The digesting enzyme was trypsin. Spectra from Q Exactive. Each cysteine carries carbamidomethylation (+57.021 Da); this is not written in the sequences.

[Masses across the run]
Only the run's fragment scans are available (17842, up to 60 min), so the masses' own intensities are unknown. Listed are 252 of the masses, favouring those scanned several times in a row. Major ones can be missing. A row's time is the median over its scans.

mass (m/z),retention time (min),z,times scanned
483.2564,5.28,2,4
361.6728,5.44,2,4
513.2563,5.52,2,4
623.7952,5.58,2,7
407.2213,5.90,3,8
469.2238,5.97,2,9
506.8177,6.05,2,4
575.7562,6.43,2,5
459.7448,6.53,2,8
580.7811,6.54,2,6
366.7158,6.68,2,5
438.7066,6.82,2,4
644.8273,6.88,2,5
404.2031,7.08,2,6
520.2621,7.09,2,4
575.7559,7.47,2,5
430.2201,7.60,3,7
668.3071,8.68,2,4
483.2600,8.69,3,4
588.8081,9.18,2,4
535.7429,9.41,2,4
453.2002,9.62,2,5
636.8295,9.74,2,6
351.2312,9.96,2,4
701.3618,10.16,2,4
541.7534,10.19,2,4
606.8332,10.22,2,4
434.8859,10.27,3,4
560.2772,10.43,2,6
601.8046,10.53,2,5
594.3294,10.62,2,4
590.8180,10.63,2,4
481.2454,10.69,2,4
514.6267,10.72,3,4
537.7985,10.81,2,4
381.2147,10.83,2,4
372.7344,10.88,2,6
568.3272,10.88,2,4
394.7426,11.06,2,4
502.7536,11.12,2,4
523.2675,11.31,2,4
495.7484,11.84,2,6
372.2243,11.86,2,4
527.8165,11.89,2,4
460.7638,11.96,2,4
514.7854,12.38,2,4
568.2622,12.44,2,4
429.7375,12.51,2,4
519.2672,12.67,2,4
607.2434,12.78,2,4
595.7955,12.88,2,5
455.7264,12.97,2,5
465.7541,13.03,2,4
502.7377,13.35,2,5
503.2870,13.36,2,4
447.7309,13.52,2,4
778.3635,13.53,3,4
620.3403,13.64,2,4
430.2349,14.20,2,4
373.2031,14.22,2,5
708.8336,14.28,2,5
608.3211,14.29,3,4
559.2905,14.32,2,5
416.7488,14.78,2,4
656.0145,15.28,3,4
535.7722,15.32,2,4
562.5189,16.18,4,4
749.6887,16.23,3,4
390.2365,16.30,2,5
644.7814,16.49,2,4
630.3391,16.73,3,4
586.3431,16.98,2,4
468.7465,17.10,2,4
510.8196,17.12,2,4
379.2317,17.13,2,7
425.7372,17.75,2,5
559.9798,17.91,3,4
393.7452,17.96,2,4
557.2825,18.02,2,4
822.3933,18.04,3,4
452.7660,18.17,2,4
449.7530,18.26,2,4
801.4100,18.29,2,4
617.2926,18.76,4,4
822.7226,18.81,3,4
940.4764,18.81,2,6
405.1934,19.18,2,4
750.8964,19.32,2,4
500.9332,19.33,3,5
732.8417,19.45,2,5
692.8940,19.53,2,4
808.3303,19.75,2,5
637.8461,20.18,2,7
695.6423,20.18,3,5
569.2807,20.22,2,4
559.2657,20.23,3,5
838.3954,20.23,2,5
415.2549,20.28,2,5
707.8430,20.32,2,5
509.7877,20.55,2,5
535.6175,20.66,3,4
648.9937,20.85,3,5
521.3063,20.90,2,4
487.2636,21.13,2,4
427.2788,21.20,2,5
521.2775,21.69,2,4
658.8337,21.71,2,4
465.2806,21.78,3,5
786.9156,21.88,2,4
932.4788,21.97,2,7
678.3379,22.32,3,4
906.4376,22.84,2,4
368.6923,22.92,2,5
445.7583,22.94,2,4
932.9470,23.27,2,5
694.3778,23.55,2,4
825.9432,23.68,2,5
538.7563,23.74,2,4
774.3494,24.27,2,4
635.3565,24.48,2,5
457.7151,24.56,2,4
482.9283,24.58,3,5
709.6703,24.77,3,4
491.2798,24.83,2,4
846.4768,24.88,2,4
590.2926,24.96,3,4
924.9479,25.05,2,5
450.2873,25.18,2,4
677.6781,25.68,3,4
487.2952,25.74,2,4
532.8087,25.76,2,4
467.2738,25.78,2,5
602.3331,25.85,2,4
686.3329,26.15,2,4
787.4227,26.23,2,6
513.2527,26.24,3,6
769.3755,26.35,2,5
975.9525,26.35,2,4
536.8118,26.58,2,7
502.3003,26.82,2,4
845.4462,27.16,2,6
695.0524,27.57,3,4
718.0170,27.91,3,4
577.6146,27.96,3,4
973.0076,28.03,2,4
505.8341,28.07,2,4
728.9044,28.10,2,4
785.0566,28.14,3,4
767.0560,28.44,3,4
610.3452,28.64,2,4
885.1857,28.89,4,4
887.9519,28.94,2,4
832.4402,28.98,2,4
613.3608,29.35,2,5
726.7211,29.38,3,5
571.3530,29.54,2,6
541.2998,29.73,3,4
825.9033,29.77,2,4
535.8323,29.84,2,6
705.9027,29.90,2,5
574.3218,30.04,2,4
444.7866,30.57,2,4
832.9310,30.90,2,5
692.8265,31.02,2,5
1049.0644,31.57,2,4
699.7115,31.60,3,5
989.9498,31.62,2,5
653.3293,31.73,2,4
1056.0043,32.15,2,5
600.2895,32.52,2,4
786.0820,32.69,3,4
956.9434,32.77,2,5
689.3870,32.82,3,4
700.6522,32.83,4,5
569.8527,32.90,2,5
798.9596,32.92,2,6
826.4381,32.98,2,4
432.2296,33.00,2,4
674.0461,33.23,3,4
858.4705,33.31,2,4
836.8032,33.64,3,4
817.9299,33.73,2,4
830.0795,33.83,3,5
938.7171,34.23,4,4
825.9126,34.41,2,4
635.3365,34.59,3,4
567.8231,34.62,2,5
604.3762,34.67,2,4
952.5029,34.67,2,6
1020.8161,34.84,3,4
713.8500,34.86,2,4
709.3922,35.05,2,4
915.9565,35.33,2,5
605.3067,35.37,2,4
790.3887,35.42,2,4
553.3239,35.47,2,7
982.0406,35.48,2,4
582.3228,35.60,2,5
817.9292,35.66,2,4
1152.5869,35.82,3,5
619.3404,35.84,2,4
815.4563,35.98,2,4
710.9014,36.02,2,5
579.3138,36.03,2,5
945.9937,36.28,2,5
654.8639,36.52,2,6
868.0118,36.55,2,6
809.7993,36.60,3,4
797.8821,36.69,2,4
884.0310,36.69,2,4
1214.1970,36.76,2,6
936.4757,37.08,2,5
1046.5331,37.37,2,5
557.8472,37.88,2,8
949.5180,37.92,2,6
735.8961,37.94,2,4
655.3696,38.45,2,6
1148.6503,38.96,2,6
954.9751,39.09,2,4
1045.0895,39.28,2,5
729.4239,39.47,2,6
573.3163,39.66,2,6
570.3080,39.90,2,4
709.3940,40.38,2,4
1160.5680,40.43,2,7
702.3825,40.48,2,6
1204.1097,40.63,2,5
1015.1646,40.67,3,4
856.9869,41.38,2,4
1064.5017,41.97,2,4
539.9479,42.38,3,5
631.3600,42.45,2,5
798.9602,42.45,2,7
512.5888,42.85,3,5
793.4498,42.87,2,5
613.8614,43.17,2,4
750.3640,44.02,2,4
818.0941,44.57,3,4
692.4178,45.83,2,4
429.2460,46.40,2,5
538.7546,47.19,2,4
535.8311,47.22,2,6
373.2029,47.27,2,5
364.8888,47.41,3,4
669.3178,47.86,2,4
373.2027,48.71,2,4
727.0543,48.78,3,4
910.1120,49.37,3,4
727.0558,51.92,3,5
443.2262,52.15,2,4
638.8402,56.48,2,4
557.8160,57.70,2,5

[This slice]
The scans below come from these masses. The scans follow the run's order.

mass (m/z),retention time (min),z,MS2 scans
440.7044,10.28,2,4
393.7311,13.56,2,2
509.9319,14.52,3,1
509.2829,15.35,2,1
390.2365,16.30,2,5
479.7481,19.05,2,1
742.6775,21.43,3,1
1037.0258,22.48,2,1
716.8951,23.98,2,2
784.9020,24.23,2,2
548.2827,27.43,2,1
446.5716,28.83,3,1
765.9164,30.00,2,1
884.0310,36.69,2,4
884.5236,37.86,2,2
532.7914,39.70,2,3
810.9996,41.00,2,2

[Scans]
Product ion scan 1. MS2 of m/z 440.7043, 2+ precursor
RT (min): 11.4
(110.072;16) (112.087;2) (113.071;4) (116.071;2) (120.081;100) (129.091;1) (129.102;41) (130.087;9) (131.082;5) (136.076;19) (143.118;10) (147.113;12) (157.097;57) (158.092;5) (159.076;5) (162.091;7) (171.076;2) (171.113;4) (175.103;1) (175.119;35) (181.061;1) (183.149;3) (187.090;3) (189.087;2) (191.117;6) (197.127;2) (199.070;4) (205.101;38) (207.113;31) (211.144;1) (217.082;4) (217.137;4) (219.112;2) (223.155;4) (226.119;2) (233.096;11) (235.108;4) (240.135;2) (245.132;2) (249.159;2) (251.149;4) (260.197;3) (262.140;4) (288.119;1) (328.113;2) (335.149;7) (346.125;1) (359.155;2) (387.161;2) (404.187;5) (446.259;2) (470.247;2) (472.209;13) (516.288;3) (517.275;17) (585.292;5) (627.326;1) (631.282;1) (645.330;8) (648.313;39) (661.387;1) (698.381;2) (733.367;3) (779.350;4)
Interpretation: TMMLNDR
Est. probability: 0.99
Lower-ranked matches: none
Annotated peaks: {"y5": 648.313, "a2": 205.101, "y1": 175.119, "y4": 517.275, "b2": 233.096, "y3": 404.187, "y1-NH3": 158.092, "y6": 779.350, "y3-NH3": 387.161, "Imm-R-NH3": 112.087, "b3-H2O": 346.125, "y5-NH3": 631.282}

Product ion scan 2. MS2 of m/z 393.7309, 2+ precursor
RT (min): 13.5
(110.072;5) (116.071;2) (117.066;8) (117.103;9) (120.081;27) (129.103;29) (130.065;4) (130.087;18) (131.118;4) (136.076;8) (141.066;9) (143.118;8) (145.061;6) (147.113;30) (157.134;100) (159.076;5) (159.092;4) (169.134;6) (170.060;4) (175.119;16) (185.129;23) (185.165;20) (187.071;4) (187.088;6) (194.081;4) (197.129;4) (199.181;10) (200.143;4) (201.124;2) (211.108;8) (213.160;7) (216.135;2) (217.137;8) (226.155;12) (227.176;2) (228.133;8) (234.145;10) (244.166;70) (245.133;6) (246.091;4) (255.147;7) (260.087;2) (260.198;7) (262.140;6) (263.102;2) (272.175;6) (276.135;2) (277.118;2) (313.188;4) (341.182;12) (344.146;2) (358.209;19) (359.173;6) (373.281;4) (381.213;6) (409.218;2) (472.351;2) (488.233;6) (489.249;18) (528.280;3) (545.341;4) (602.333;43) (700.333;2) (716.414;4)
Interpretation: ALLMNPK
Est. probability: 0.99
Lower-ranked matches: none
Annotated peaks: {"a2": 157.134, "y2": 244.166, "y5": 602.333, "y1": 147.113, "y1-H2O": 129.103, "b2": 185.129, "y3": 358.209, "y4": 489.249, "y1-NH3": 130.087, "y2-H2O": 226.155, "y3-NH3": 341.182, "internal LL-CO": 199.181, "internal LM-CO": 217.137, "internal LM": 245.133, "internal LMN": 359.173, "internal MN": 246.091, "internal LL": 227.176}

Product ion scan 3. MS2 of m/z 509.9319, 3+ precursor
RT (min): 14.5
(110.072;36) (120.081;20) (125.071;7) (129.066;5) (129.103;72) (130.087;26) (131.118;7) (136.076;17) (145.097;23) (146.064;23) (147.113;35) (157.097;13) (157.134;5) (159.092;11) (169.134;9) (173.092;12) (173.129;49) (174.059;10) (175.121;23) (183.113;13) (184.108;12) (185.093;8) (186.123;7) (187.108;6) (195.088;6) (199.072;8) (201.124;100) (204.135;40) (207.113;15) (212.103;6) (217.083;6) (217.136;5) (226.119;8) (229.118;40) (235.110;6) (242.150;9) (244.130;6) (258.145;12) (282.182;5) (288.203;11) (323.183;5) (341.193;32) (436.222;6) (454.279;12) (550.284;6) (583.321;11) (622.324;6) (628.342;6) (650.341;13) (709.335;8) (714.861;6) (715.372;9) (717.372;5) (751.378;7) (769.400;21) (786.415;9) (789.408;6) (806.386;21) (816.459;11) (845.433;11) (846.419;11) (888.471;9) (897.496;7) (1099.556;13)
Interpretation: VESLSDKWEIHGK
Est. probability: 0.99
Lower-ranked matches: none
Annotated peaks: {"a2": 201.124, "y1-H2O": 129.103, "y2": 204.135, "b2": 229.118, "Imm-H": 110.072, "y1": 147.113, "y3": 341.193, "y1-NH3": 130.087, "y6": 769.400, "y9": 1099.556, "y11^2+": 650.341, "y4": 454.279, "y5": 583.321, "Imm-W": 159.092, "internal ES-H2O": 199.072, "y2-H2O": 186.123, "y7": 897.496, "y9^2+": 550.284, "y12^2+": 714.861, "internal ES": 217.083, "internal HG": 195.088, "y2-NH3": 187.108, "internal DK": 244.130, "y3-H2O": 323.183}

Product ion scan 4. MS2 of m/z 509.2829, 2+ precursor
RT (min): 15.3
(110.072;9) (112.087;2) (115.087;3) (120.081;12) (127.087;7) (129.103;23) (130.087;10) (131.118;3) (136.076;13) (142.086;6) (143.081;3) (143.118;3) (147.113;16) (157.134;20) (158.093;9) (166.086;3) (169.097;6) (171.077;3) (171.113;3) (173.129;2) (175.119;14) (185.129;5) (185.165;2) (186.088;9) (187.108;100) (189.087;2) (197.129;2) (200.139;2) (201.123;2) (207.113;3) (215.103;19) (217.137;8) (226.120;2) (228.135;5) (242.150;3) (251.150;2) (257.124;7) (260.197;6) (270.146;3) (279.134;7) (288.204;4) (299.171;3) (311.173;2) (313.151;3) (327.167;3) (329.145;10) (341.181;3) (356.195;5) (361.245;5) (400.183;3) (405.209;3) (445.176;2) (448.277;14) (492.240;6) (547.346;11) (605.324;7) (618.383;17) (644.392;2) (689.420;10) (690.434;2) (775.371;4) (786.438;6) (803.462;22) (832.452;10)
Interpretation: DVNAAVSTIK
Est. probability: 0.99
Lower-ranked matches: none
Annotated peaks: {"a2": 187.108, "y1-H2O": 129.103, "y8": 803.462, "b2": 215.103, "y6": 618.383, "y1": 147.113, "y4": 448.277, "y5": 547.346, "y7": 689.420, "y1-NH3": 130.087, "b3": 329.145, "internal NA": 186.088, "internal NA-CO": 158.093, "internal NAA": 257.124, "y8-NH3": 786.438, "y2": 260.197, "internal VNAA": 356.195, "y3": 361.245, "internal AA": 143.081, "internal AAV": 242.150, "internal AV-CO": 143.118, "internal ST-H2O": 171.077, "internal AV": 171.113, "b4": 400.183, "internal AA-CO": 115.087, "internal ST": 189.087}

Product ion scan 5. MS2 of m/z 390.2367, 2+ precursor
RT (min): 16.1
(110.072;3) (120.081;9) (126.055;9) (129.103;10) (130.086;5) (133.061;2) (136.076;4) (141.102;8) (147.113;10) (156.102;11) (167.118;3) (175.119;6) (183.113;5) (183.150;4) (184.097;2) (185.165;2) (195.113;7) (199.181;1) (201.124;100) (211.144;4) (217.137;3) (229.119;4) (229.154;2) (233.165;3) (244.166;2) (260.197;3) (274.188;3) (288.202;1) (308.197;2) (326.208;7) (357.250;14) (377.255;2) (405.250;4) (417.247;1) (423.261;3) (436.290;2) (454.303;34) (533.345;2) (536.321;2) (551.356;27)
Interpretation: DLPPLPK
Est. probability: 0.85
Lower-ranked matches: none
Annotated peaks: {"a2": 201.124, "y4": 454.303, "y5": 551.356, "y3": 357.250, "y1-H2O": 129.103, "y1": 147.113, "internal PP": 195.113, "y1-NH3": 130.086, "internal LP-CO": 183.150, "b2": 229.119, "internal PPLP": 405.250, "internal LP": 211.144, "internal PP-CO": 167.118, "internal LPP": 308.197, "y4-H2O": 436.290, "y2": 244.166}

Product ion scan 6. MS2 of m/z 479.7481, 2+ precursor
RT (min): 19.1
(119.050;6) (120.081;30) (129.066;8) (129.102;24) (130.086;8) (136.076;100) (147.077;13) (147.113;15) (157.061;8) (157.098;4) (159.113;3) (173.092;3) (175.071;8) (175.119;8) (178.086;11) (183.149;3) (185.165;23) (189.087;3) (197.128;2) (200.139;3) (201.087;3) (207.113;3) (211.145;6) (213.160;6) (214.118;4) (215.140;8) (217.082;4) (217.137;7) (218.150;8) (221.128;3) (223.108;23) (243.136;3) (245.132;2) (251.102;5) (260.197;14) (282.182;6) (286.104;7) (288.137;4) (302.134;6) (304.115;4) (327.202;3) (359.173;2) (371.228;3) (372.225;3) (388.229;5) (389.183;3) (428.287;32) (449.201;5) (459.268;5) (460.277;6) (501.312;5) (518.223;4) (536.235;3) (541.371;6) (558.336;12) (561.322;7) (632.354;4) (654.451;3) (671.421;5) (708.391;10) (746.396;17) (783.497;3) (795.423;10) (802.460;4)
Interpretation: YSFTAEIK
Est. probability: 0.99
Lower-ranked matches: none
Annotated peaks: {"Imm-Y": 136.076, "Imm-F": 120.081, "y1-H2O": 129.102, "a2": 223.108, "y1": 147.113, "y2": 260.197, "y6": 708.391, "y7": 795.423, "internal EI-CO": 215.140, "y1-NH3": 130.086, "y5": 561.322, "internal TAE": 302.134, "y4": 460.277, "b2": 251.102, "internal FTAE": 449.201, "internal TA": 173.092, "internal AE": 201.087, "y3-H2O": 371.228, "internal EI": 243.136}

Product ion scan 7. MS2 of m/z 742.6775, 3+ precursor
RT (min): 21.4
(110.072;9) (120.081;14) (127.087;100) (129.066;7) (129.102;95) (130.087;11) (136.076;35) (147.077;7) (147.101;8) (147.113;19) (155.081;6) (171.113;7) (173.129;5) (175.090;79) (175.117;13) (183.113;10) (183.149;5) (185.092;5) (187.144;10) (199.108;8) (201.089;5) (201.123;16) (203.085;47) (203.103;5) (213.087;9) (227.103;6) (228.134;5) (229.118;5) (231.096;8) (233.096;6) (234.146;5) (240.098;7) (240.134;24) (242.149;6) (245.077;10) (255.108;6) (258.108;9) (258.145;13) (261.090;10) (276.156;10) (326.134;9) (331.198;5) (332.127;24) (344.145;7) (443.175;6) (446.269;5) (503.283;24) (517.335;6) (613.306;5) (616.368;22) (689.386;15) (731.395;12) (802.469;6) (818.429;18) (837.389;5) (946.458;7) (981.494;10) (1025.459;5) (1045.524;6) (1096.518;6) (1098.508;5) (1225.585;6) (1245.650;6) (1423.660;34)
Interpretation: AMEVDEKPTEDYSDIGGLEK
Est. probability: 0.99
Lower-ranked matches: none
Annotated peaks: {"y1-H2O": 129.102, "a2": 175.090, "b2": 203.085, "Imm-Y": 136.076, "y13": 1423.660, "b3": 332.127, "y5": 503.283, "y6": 616.368, "y1": 147.113, "y8": 818.429, "internal EV-CO": 201.123, "y2-H2O": 258.145, "y7": 731.395, "y1-NH3": 130.087, "internal DE": 245.077, "y9": 981.494, "y2": 276.156, "internal ME": 261.090, "internal TE-H2O": 213.087, "internal EVD-H2O": 326.134, "internal TE": 231.096, "internal PT": 199.108, "internal IG": 171.113, "internal EVD": 344.145, "y10": 1096.518, "internal ME-CO": 233.096, "internal PTED": 443.175, "internal EV": 229.118, "internal TE-CO": 203.103, "internal IGG": 228.134}

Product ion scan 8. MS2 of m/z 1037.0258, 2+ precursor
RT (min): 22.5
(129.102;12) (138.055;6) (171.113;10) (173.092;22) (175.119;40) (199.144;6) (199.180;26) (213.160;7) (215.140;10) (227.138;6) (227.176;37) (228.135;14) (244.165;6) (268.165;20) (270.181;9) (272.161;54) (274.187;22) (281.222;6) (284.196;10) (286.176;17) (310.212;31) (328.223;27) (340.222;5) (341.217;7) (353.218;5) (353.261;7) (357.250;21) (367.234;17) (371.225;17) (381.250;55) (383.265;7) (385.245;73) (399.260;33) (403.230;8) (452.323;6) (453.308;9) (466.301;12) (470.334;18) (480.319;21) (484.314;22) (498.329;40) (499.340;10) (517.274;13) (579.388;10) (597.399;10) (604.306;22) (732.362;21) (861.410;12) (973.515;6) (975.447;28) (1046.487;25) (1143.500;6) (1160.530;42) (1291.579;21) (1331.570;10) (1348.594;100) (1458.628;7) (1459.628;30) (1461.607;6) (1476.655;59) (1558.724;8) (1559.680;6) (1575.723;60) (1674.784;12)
Interpretation: ILTAVVQGMNANETNNEVR
Est. probability: 0.99
Lower-ranked matches: none
Annotated peaks: {"y12": 1348.594, "internal LTAV": 385.245, "y14": 1575.723, "y13": 1476.655, "b4-H2O": 381.250, "internal TAV": 272.161, "y10": 1160.530, "b5": 498.329, "y1": 175.119, "b2": 227.176, "b4": 399.260, "b3-H2O": 310.212, "y13-NH3": 1459.628, "y8": 975.447, "b3": 328.223, "a2": 199.180, "y9": 1046.487, "internal TA": 173.092, "y2": 274.187, "y11": 1291.579, "y6": 732.362, "b5-H2O": 480.319, "internal LTA-H2O": 268.165, "a5": 470.334, "internal LTA": 286.176, "internal VQ": 228.135, "y4": 517.274, "y15": 1674.784, "y7": 861.410, "b6": 597.399, "b6-H2O": 579.388, "y12-NH3": 1331.570, "internal AV": 171.113, "internal LT": 215.140, "internal AVV": 270.181, "y3": 403.230, "y13-H2O": 1458.628, "y10-NH3": 1143.500, "internal VV": 199.144}

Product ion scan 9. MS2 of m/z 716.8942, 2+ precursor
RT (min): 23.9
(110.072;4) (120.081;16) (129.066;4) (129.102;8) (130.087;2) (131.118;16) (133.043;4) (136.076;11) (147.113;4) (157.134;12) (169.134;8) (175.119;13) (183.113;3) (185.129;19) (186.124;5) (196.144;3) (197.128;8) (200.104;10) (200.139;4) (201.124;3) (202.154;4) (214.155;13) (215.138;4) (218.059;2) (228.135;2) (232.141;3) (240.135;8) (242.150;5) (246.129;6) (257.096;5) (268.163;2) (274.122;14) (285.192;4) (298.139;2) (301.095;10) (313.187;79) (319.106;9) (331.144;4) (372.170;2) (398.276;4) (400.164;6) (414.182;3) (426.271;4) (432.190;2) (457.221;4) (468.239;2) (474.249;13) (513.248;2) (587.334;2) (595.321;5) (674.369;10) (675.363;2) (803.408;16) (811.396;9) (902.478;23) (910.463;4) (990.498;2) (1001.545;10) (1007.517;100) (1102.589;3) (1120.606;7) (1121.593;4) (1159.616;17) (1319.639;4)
Interpretation: IAQIPVSESYLGR
Est. probability: 0.99
Lower-ranked matches: none
Annotated peaks: {"y9": 1007.517, "b3": 313.187, "b2": 185.129, "y1": 175.119, "internal QI-CO": 214.155, "a2": 157.134, "Imm-Y": 136.076, "internal AQ": 200.104, "y7": 811.396, "internal PV-CO": 169.134, "internal PV": 197.128, "y10": 1120.606, "internal QI": 242.150, "y5": 595.321, "b4": 426.271, "a3": 285.192, "y8": 910.463, "a4": 398.276, "y10-H2O": 1102.589, "y2": 232.141, "y9-NH3": 990.498}
Probably mixed in: ICGTVVESLPMAR (2+, m/z 716.87): b2 274.122, b3 331.144, b4 432.190, y4 474.249, y5 587.334, y6 674.369, y7 803.408, y8 902.478, y9 1001.545, y11 1159.616, y12 1319.639

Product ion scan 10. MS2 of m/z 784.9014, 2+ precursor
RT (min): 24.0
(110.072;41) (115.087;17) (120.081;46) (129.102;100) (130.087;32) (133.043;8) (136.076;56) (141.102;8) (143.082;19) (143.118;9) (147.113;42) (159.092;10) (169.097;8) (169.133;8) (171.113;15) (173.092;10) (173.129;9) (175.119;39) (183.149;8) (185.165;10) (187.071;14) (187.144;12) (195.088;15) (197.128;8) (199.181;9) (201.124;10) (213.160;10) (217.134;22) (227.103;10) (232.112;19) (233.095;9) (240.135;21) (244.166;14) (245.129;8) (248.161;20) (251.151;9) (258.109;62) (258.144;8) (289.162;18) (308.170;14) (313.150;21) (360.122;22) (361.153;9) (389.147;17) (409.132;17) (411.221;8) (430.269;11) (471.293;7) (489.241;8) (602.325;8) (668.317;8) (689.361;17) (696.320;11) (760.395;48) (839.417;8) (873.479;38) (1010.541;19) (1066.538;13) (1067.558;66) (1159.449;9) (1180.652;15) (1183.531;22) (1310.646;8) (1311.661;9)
Interpretation: ADAMIGHLASLAENR
Est. probability: 0.90
Lower-ranked matches: none
Annotated peaks: {"y10": 1067.558, "b3": 258.109, "y7": 760.395, "Imm-H": 110.072, "y1": 175.119, "y8": 873.479, "y9": 1010.541, "y2": 289.162, "y6": 689.361, "b4": 389.147, "y11": 1180.652, "internal IGH": 308.170, "b2": 187.071, "b7": 696.320, "a4": 361.153, "y4": 489.241, "a7": 668.317, "y5": 602.325}

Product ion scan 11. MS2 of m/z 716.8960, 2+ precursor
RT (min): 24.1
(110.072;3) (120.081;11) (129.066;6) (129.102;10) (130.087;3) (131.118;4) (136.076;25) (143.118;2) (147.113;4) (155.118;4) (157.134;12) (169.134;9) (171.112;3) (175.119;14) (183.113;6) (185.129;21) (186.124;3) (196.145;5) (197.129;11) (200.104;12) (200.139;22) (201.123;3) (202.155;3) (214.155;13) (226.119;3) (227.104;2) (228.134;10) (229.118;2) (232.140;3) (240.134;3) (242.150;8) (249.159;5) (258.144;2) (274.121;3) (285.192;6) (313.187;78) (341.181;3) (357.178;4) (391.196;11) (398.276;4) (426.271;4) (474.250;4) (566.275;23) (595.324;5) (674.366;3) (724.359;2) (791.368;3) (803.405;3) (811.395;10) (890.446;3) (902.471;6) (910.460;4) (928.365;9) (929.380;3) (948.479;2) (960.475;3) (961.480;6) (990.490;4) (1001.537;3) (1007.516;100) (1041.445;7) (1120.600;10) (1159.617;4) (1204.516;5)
The same precursor as scan 9 and at about the same time. The peaks in common include scan 9's b4, y1, y2, y5, y7, y8, y9 and y10.
Interpretation: IAQIPVSESYLGR
Est. probability: 0.99
Lower-ranked matches: none
Annotated peaks: {"y9": 1007.516, "b3": 313.187, "Imm-Y": 136.076, "b2": 185.129, "y1": 175.119, "internal QI-CO": 214.155, "a2": 157.134, "internal AQ": 200.104, "internal PV": 197.129, "y7": 811.395, "y10": 1120.600, "internal PV-CO": 169.134, "internal QI": 242.150, "a3": 285.192, "y5": 595.324, "b4": 426.271, "a4": 398.276, "y9-NH3": 990.490, "y8": 910.460, "internal LG": 171.112, "y2": 232.140, "internal LG-CO": 143.118, "y6": 724.359}
Probably mixed in: ICGTVVESLPMAR (2+, m/z 716.87): b2 274.121, y4 474.250, y6 674.366, y7 803.405, y8 902.471, y11 1159.617

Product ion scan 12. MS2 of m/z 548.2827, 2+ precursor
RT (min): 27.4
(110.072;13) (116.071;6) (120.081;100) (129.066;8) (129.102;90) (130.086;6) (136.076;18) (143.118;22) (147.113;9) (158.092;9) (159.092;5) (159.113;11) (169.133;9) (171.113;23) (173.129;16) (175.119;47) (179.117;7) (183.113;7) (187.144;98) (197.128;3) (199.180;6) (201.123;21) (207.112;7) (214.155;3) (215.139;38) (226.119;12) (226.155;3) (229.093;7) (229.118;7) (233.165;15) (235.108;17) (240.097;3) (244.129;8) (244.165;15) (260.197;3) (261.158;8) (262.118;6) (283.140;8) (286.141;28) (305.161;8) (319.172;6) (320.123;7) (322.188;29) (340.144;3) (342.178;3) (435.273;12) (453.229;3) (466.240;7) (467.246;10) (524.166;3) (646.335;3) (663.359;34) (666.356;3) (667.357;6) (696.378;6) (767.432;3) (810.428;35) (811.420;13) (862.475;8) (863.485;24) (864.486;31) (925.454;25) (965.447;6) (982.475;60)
Interpretation: LGDFNNLFR
Est. probability: 0.99
Lower-ranked matches: none
Annotated peaks: {"Imm-F": 120.081, "y8": 982.475, "y1": 175.119, "y6": 810.428, "y5": 663.359, "y2": 322.188, "b3": 286.141, "y7": 925.454, "b2": 171.113, "a2": 143.118, "internal LF-CO": 233.165, "y3": 435.273, "y1-NH3": 158.092, "internal LF": 261.158, "y2-NH3": 305.161, "internal NN": 229.093, "internal GDF": 320.123, "y8-NH3": 965.447, "internal FN": 262.118, "internal NNL": 342.178, "y5-NH3": 646.335}

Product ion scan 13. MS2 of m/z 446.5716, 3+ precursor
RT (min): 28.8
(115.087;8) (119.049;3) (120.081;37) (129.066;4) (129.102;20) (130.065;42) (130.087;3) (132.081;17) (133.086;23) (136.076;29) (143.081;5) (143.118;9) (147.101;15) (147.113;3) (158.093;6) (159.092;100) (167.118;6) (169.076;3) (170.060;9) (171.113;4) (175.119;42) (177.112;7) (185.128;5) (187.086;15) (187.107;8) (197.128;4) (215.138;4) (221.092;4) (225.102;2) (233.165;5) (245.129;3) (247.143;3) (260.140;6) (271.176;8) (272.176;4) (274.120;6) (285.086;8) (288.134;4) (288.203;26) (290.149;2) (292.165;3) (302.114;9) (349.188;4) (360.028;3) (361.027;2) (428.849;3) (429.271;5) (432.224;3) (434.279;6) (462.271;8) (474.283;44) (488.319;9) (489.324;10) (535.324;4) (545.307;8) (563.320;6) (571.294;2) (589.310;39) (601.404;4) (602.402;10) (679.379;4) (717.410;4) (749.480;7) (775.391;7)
Interpretation: KYGLTWN[Deamidated]WLR
Est. probability: 0.99
Lower-ranked matches: none
Annotated peaks: {"Imm-W": 159.092, "y3": 474.283, "y1": 175.119, "y4": 589.310, "Imm-Y": 136.076, "y2": 288.203, "internal WN[Deamidated]": 302.114, "internal GL-CO": 143.118, "b4": 462.271, "y2-NH3": 271.176, "b5-H2O": 545.307, "y5": 775.391, "internal TW-CO": 260.140, "a4": 434.279, "y1-NH3": 158.093, "b5": 563.320, "internal WN[Deamidated]-CO": 274.120, "a5": 535.324, "internal LT": 215.138, "b3": 349.188, "internal GL": 171.113, "internal YG": 221.092, "internal LT-H2O": 197.128, "internal TW": 288.134, "b2": 292.165}

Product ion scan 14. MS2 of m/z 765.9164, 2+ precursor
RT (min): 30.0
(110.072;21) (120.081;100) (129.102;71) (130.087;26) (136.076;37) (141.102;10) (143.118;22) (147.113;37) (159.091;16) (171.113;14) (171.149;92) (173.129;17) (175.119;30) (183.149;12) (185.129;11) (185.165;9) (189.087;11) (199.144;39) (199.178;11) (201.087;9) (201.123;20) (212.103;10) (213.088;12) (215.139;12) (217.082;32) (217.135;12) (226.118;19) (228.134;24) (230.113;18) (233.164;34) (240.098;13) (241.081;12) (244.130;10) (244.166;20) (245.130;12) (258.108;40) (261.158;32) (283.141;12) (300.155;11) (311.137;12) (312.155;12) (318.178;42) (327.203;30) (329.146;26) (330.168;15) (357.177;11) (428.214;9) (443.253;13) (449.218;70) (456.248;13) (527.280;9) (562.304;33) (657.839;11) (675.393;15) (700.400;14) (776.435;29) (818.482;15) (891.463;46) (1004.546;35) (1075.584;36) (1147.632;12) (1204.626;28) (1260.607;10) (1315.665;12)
Interpretation: VVQEALDTLIMGNK
Est. probability: 0.99
Lower-ranked matches: none
Annotated peaks: {"a2": 171.149, "y1-H2O": 129.102, "y4": 449.218, "y8": 891.463, "y3": 318.178, "internal QE": 258.108, "b2": 199.144, "y1": 147.113, "y10": 1075.584, "y9": 1004.546, "y5": 562.304, "y2": 261.158, "internal DT": 217.082, "b3": 327.203, "y7": 776.435, "y11": 1204.626, "y1-NH3": 130.087, "internal QEA": 329.146, "internal VQ": 228.134, "internal QE-CO": 230.113, "y6": 675.393, "internal LDT": 330.168, "internal QE-H2O": 240.098, "internal LDTL": 443.253, "b4": 456.248, "internal QEA-H2O": 311.137, "internal LDT-H2O": 312.155, "internal TL": 215.139, "y12-NH3": 1315.665, "y12-H2O^2+": 657.839, "internal DT-CO": 189.087, "internal AL": 185.129, "internal VQE": 357.177, "internal ALD": 300.155, "y2-NH3": 244.130, "internal EA": 201.087, "internal VQEA": 428.214, "b5": 527.280}

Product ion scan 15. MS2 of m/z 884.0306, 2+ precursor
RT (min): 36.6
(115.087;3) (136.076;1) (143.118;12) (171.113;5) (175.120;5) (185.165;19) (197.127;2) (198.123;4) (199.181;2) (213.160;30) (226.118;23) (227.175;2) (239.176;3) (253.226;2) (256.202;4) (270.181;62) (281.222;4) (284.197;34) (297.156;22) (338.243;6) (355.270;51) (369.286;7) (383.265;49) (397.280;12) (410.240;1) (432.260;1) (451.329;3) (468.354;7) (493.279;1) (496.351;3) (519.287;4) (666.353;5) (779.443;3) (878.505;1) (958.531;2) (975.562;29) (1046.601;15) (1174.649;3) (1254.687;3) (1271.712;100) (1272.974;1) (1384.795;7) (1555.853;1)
Interpretation: VLGIIPQAPVLFSGTVR
Est. probability: 0.99
Lower-ranked matches: none
Annotated peaks: {"y12": 1271.712, "b3": 270.181, "a4": 355.270, "b4": 383.265, "internal LGI": 284.197, "b2": 213.160, "y9": 975.562, "internal PQ": 226.118, "internal PQA": 297.156, "a2": 185.165, "y10": 1046.601, "internal LG-CO": 143.118, "internal LGII": 397.280, "y13": 1384.795, "a5": 468.354, "internal LG": 171.113, "y6": 666.353, "y1": 175.120, "internal PQ-CO": 198.123, "y5": 519.287, "y11": 1174.649, "b5": 496.351, "y7": 779.443, "y12-NH3": 1254.687, "internal II-CO": 199.181, "y9-NH3": 958.531, "internal II": 227.175, "internal PV": 197.127, "internal IPQA": 410.240, "internal PQAPV": 493.279, "y8": 878.505, "y4": 432.260}

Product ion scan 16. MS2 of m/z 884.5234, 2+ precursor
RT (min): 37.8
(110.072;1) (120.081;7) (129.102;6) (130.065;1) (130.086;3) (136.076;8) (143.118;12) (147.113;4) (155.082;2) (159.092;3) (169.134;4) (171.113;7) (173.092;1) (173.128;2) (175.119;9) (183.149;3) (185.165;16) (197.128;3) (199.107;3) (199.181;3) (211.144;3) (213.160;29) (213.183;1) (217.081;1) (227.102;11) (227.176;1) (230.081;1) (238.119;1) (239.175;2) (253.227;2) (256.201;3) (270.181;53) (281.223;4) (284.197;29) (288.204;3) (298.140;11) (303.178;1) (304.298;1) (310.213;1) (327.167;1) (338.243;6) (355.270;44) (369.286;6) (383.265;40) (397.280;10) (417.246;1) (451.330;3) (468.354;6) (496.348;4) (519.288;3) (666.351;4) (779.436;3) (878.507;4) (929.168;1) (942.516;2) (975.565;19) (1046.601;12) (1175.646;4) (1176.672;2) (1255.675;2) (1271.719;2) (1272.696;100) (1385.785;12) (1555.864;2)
Against scan 15, the neutral mass is about 0.99 Da heavier. Recurring here: that scan's b5, y1, y5, y6, y7, y8, y9 and y10. Shifted by that mass: scan 15's y11 to 1175.646, y12 to 1272.696, y13 to 1385.785.
Interpretation: VLGIIPQ[Deamidated]APVLFSGTVR
Est. probability: 0.99
Lower-ranked matches: none
Annotated peaks: {"y12": 1272.696, "b3": 270.181, "a4": 355.270, "b4": 383.265, "internal LGI": 284.197, "b2": 213.160, "y9": 975.565, "a2": 185.165, "internal LG-CO": 143.118, "y13": 1385.785, "y10": 1046.601, "internal PQ[Deamidated]": 227.102, "internal PQ[Deamidated]A": 298.140, "internal LGII": 397.280, "y1": 175.119, "Imm-F": 120.081, "internal LG": 171.113, "a5": 468.354, "y6": 666.351, "y11": 1175.646, "b5": 496.348, "y8": 878.507, "internal PV-CO": 169.134, "y5": 519.288, "y7": 779.436, "internal IP-CO": 183.149, "internal PQ[Deamidated]-CO": 199.107, "internal IP": 211.144, "internal PV": 197.128, "internal II-CO": 199.181, "y15": 1555.864, "y12-NH3": 1255.675, "internal PVL": 310.213, "internal II": 227.176}

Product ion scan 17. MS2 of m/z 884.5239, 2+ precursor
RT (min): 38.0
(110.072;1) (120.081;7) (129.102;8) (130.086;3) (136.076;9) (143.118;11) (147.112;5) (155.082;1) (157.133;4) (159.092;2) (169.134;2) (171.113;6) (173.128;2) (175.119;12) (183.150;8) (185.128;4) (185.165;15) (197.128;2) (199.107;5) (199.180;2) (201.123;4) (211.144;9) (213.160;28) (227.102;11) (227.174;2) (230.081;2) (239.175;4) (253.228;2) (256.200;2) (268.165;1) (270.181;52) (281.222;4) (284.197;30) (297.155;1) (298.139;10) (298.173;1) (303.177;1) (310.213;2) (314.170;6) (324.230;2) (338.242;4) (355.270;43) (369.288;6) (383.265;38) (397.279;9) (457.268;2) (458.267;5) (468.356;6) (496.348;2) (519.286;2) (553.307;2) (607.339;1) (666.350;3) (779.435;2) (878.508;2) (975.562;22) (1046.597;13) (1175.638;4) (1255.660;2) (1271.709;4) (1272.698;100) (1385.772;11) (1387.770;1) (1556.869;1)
Same precursor as scan 16 and at about the same time. The peaks in common include that scan's y6, y7, y8, y9, y10, y11, y12 and y13.
Interpretation: VLGIIPQ[Deamidated]APVLFSGTVR
Est. probability: 0.99
Lower-ranked matches: none
Annotated peaks: {"y12": 1272.698, "b3": 270.181, "a4": 355.270, "b4": 383.265, "internal LGI": 284.197, "b2": 213.160, "y9": 975.562, "a2": 185.165, "y10": 1046.597, "y1": 175.119, "internal PQ[Deamidated]": 227.102, "internal LG-CO": 143.118, "y13": 1385.772, "internal PQ[Deamidated]A": 298.139, "internal LGII": 397.279, "internal IP": 211.144, "internal IP-CO": 183.150, "Imm-F": 120.081, "internal LG": 171.113, "a5": 468.356, "internal PQ[Deamidated]-CO": 199.107, "y11": 1175.638, "internal TV": 201.123, "y6": 666.350, "internal PV": 197.128, "b5": 496.348, "internal II-CO": 199.180, "internal PV-CO": 169.134, "internal TV-CO": 173.128, "y7": 779.435, "y5": 519.286, "internal II": 227.174, "y12-NH3": 1255.660, "internal IIP": 324.230, "internal PVL": 310.213, "y8": 878.508, "internal APV": 268.165}

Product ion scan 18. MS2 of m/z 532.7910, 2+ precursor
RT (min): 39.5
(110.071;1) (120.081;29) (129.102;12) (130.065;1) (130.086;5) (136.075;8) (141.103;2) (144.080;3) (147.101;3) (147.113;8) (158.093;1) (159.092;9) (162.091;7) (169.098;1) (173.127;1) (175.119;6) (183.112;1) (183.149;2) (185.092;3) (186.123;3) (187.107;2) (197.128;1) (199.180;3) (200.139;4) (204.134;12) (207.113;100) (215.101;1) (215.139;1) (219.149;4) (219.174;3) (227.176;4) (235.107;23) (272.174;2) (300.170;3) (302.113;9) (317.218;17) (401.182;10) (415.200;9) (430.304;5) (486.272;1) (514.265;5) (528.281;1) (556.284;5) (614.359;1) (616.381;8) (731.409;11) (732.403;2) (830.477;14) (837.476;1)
Interpretation: SFVDWLLGK
Est. probability: 0.99
Lower-ranked matches: none
Annotated peaks: {"a2": 207.113, "Imm-F": 120.081, "b2": 235.107, "y3": 317.218, "y7": 830.477, "y2": 204.134, "y1-H2O": 129.102, "y6": 731.409, "internal VDW": 401.182, "Imm-W": 159.092, "internal DWL": 415.200, "internal DW": 302.113, "y5": 616.381, "y1": 147.113, "y4": 430.304, "internal VDWL": 514.265, "y1-NH3": 130.086, "internal LL": 227.176, "internal WL": 300.170, "y2-H2O": 186.123, "internal LL-CO": 199.180, "internal WL-CO": 272.174, "y2-NH3": 187.107, "internal DWLL": 528.281, "internal VD": 215.101}

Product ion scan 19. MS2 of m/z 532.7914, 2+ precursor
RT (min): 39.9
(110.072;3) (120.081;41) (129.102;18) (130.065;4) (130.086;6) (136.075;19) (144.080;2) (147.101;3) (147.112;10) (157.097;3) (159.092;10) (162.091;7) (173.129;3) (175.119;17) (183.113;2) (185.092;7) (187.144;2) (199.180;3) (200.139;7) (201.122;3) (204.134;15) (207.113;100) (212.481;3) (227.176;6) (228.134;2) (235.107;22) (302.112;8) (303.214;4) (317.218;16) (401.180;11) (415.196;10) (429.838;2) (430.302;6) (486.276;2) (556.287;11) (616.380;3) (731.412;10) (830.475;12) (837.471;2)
Same precursor as scan 18 and at about the same time. The peaks in common include scan 18's b2, y1, y2, y3, y4, y5, y6 and y7.
Interpretation: SFVDWLLGK
Est. probability: 0.99
Lower-ranked matches: none
Annotated peaks: {"a2": 207.113, "Imm-F": 120.081, "b2": 235.107, "y1-H2O": 129.102, "y3": 317.218, "y2": 204.134, "y7": 830.475, "internal VDW": 401.180, "y6": 731.412, "y1": 147.112, "Imm-W": 159.092, "internal DWL": 415.196, "internal DW": 302.112, "internal LL": 227.176, "y4": 430.302, "y1-NH3": 130.086, "internal LL-CO": 199.180, "y5": 616.380}

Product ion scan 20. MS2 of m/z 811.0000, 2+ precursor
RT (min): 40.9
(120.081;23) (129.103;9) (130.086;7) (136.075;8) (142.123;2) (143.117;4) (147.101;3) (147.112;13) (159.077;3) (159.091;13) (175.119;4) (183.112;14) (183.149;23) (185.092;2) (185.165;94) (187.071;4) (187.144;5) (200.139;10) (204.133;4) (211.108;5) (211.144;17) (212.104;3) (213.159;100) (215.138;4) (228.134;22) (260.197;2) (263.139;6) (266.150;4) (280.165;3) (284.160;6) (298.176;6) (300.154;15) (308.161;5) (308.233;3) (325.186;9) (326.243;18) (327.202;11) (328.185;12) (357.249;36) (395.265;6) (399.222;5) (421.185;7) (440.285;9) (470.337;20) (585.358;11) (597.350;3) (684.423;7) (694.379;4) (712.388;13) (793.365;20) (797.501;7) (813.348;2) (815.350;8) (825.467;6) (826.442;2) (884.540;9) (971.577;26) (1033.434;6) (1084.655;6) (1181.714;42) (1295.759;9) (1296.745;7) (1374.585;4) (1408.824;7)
Interpretation: IVLNPLSSLVDLPLK
Est. probability: 0.99
Lower-ranked matches: none
Annotated peaks: {"b2": 213.159, "a2": 185.165, "y11": 1181.714, "y3": 357.249, "y9": 971.577, "internal PL-CO": 183.149, "internal LN": 228.134, "y4": 470.337, "b3": 326.243, "internal PL": 211.144, "y1": 147.112, "internal LVD": 328.185, "y5": 585.358, "internal VLN": 327.202, "internal LN-CO": 200.139, "y8": 884.540, "y12": 1295.759, "internal LNP": 325.186, "b4": 440.285, "y1-H2O": 129.103, "y6": 684.423, "y7": 797.501, "y1-NH3": 130.086, "y13": 1408.824, "y10": 1084.655, "internal PLS": 298.176, "b3-H2O": 308.233, "internal NP": 212.104, "internal PLS-H2O": 280.165, "y2": 260.197}

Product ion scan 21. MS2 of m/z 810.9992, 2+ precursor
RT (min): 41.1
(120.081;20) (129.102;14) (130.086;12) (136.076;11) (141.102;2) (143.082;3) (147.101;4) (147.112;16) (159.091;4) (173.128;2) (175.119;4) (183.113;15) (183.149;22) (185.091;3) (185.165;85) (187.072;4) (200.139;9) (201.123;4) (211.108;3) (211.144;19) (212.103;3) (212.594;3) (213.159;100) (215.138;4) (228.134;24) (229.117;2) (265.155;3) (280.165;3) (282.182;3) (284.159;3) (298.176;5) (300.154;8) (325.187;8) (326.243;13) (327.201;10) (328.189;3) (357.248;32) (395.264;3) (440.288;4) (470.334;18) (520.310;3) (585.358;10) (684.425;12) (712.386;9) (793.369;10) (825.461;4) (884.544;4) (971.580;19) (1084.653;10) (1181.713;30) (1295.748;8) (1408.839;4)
The same precursor as scan 20 and at about the same time. The peaks in common include scan 20's y5, y6, y8, y9, y10, y11, y12 and y13.
Interpretation: IVLNPLSSLVDLPLK
Est. probability: 0.99
Lower-ranked matches: none
Annotated peaks: {"b2": 213.159, "a2": 185.165, "y3": 357.248, "y11": 1181.713, "internal LN": 228.134, "internal PL-CO": 183.149, "y9": 971.580, "internal PL": 211.144, "y4": 470.334, "y1": 147.112, "internal LS-H2O": 183.113, "y1-H2O": 129.102, "b3": 326.243, "y6": 684.425, "y1-NH3": 130.086, "internal VLN": 327.201, "y10": 1084.653, "y5": 585.358, "internal LN-CO": 200.139, "y12": 1295.748, "internal LNP": 325.187, "internal PLS": 298.176, "y8": 884.544, "b4": 440.288, "internal LS": 201.123, "y13": 1408.839, "internal NP": 212.103, "b5-NH3": 520.310, "internal PLS-H2O": 280.165, "internal DL": 229.117, "internal LS-CO": 173.128}

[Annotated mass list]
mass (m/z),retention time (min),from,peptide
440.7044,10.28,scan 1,TMMLNDR
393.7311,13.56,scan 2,ALLMNPK
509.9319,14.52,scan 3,VESLSDKWEIHGK
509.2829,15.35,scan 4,DVNAAVSTIK
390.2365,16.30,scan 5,DLPPLPK
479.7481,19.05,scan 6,YSFTAEIK
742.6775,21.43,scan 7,AMEVDEKPTEDYSDIGGLEK
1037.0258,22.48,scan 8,ILTAVVQGMNANETNNEVR
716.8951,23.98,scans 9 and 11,IAQIPVSESYLGR
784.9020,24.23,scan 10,ADAMIGHLASLAENR
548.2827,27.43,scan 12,LGDFNNLFR
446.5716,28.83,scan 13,KYGLTWN[Deamidated]WLR
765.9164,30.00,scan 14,VVQEALDTLIMGNK
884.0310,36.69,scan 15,VLGIIPQAPVLFSGTVR
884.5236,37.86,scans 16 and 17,VLGIIPQ[Deamidated]APVLFSGTVR
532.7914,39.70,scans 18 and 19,SFVDWLLGK
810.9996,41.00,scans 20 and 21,IVLNPLSSLVDLPLK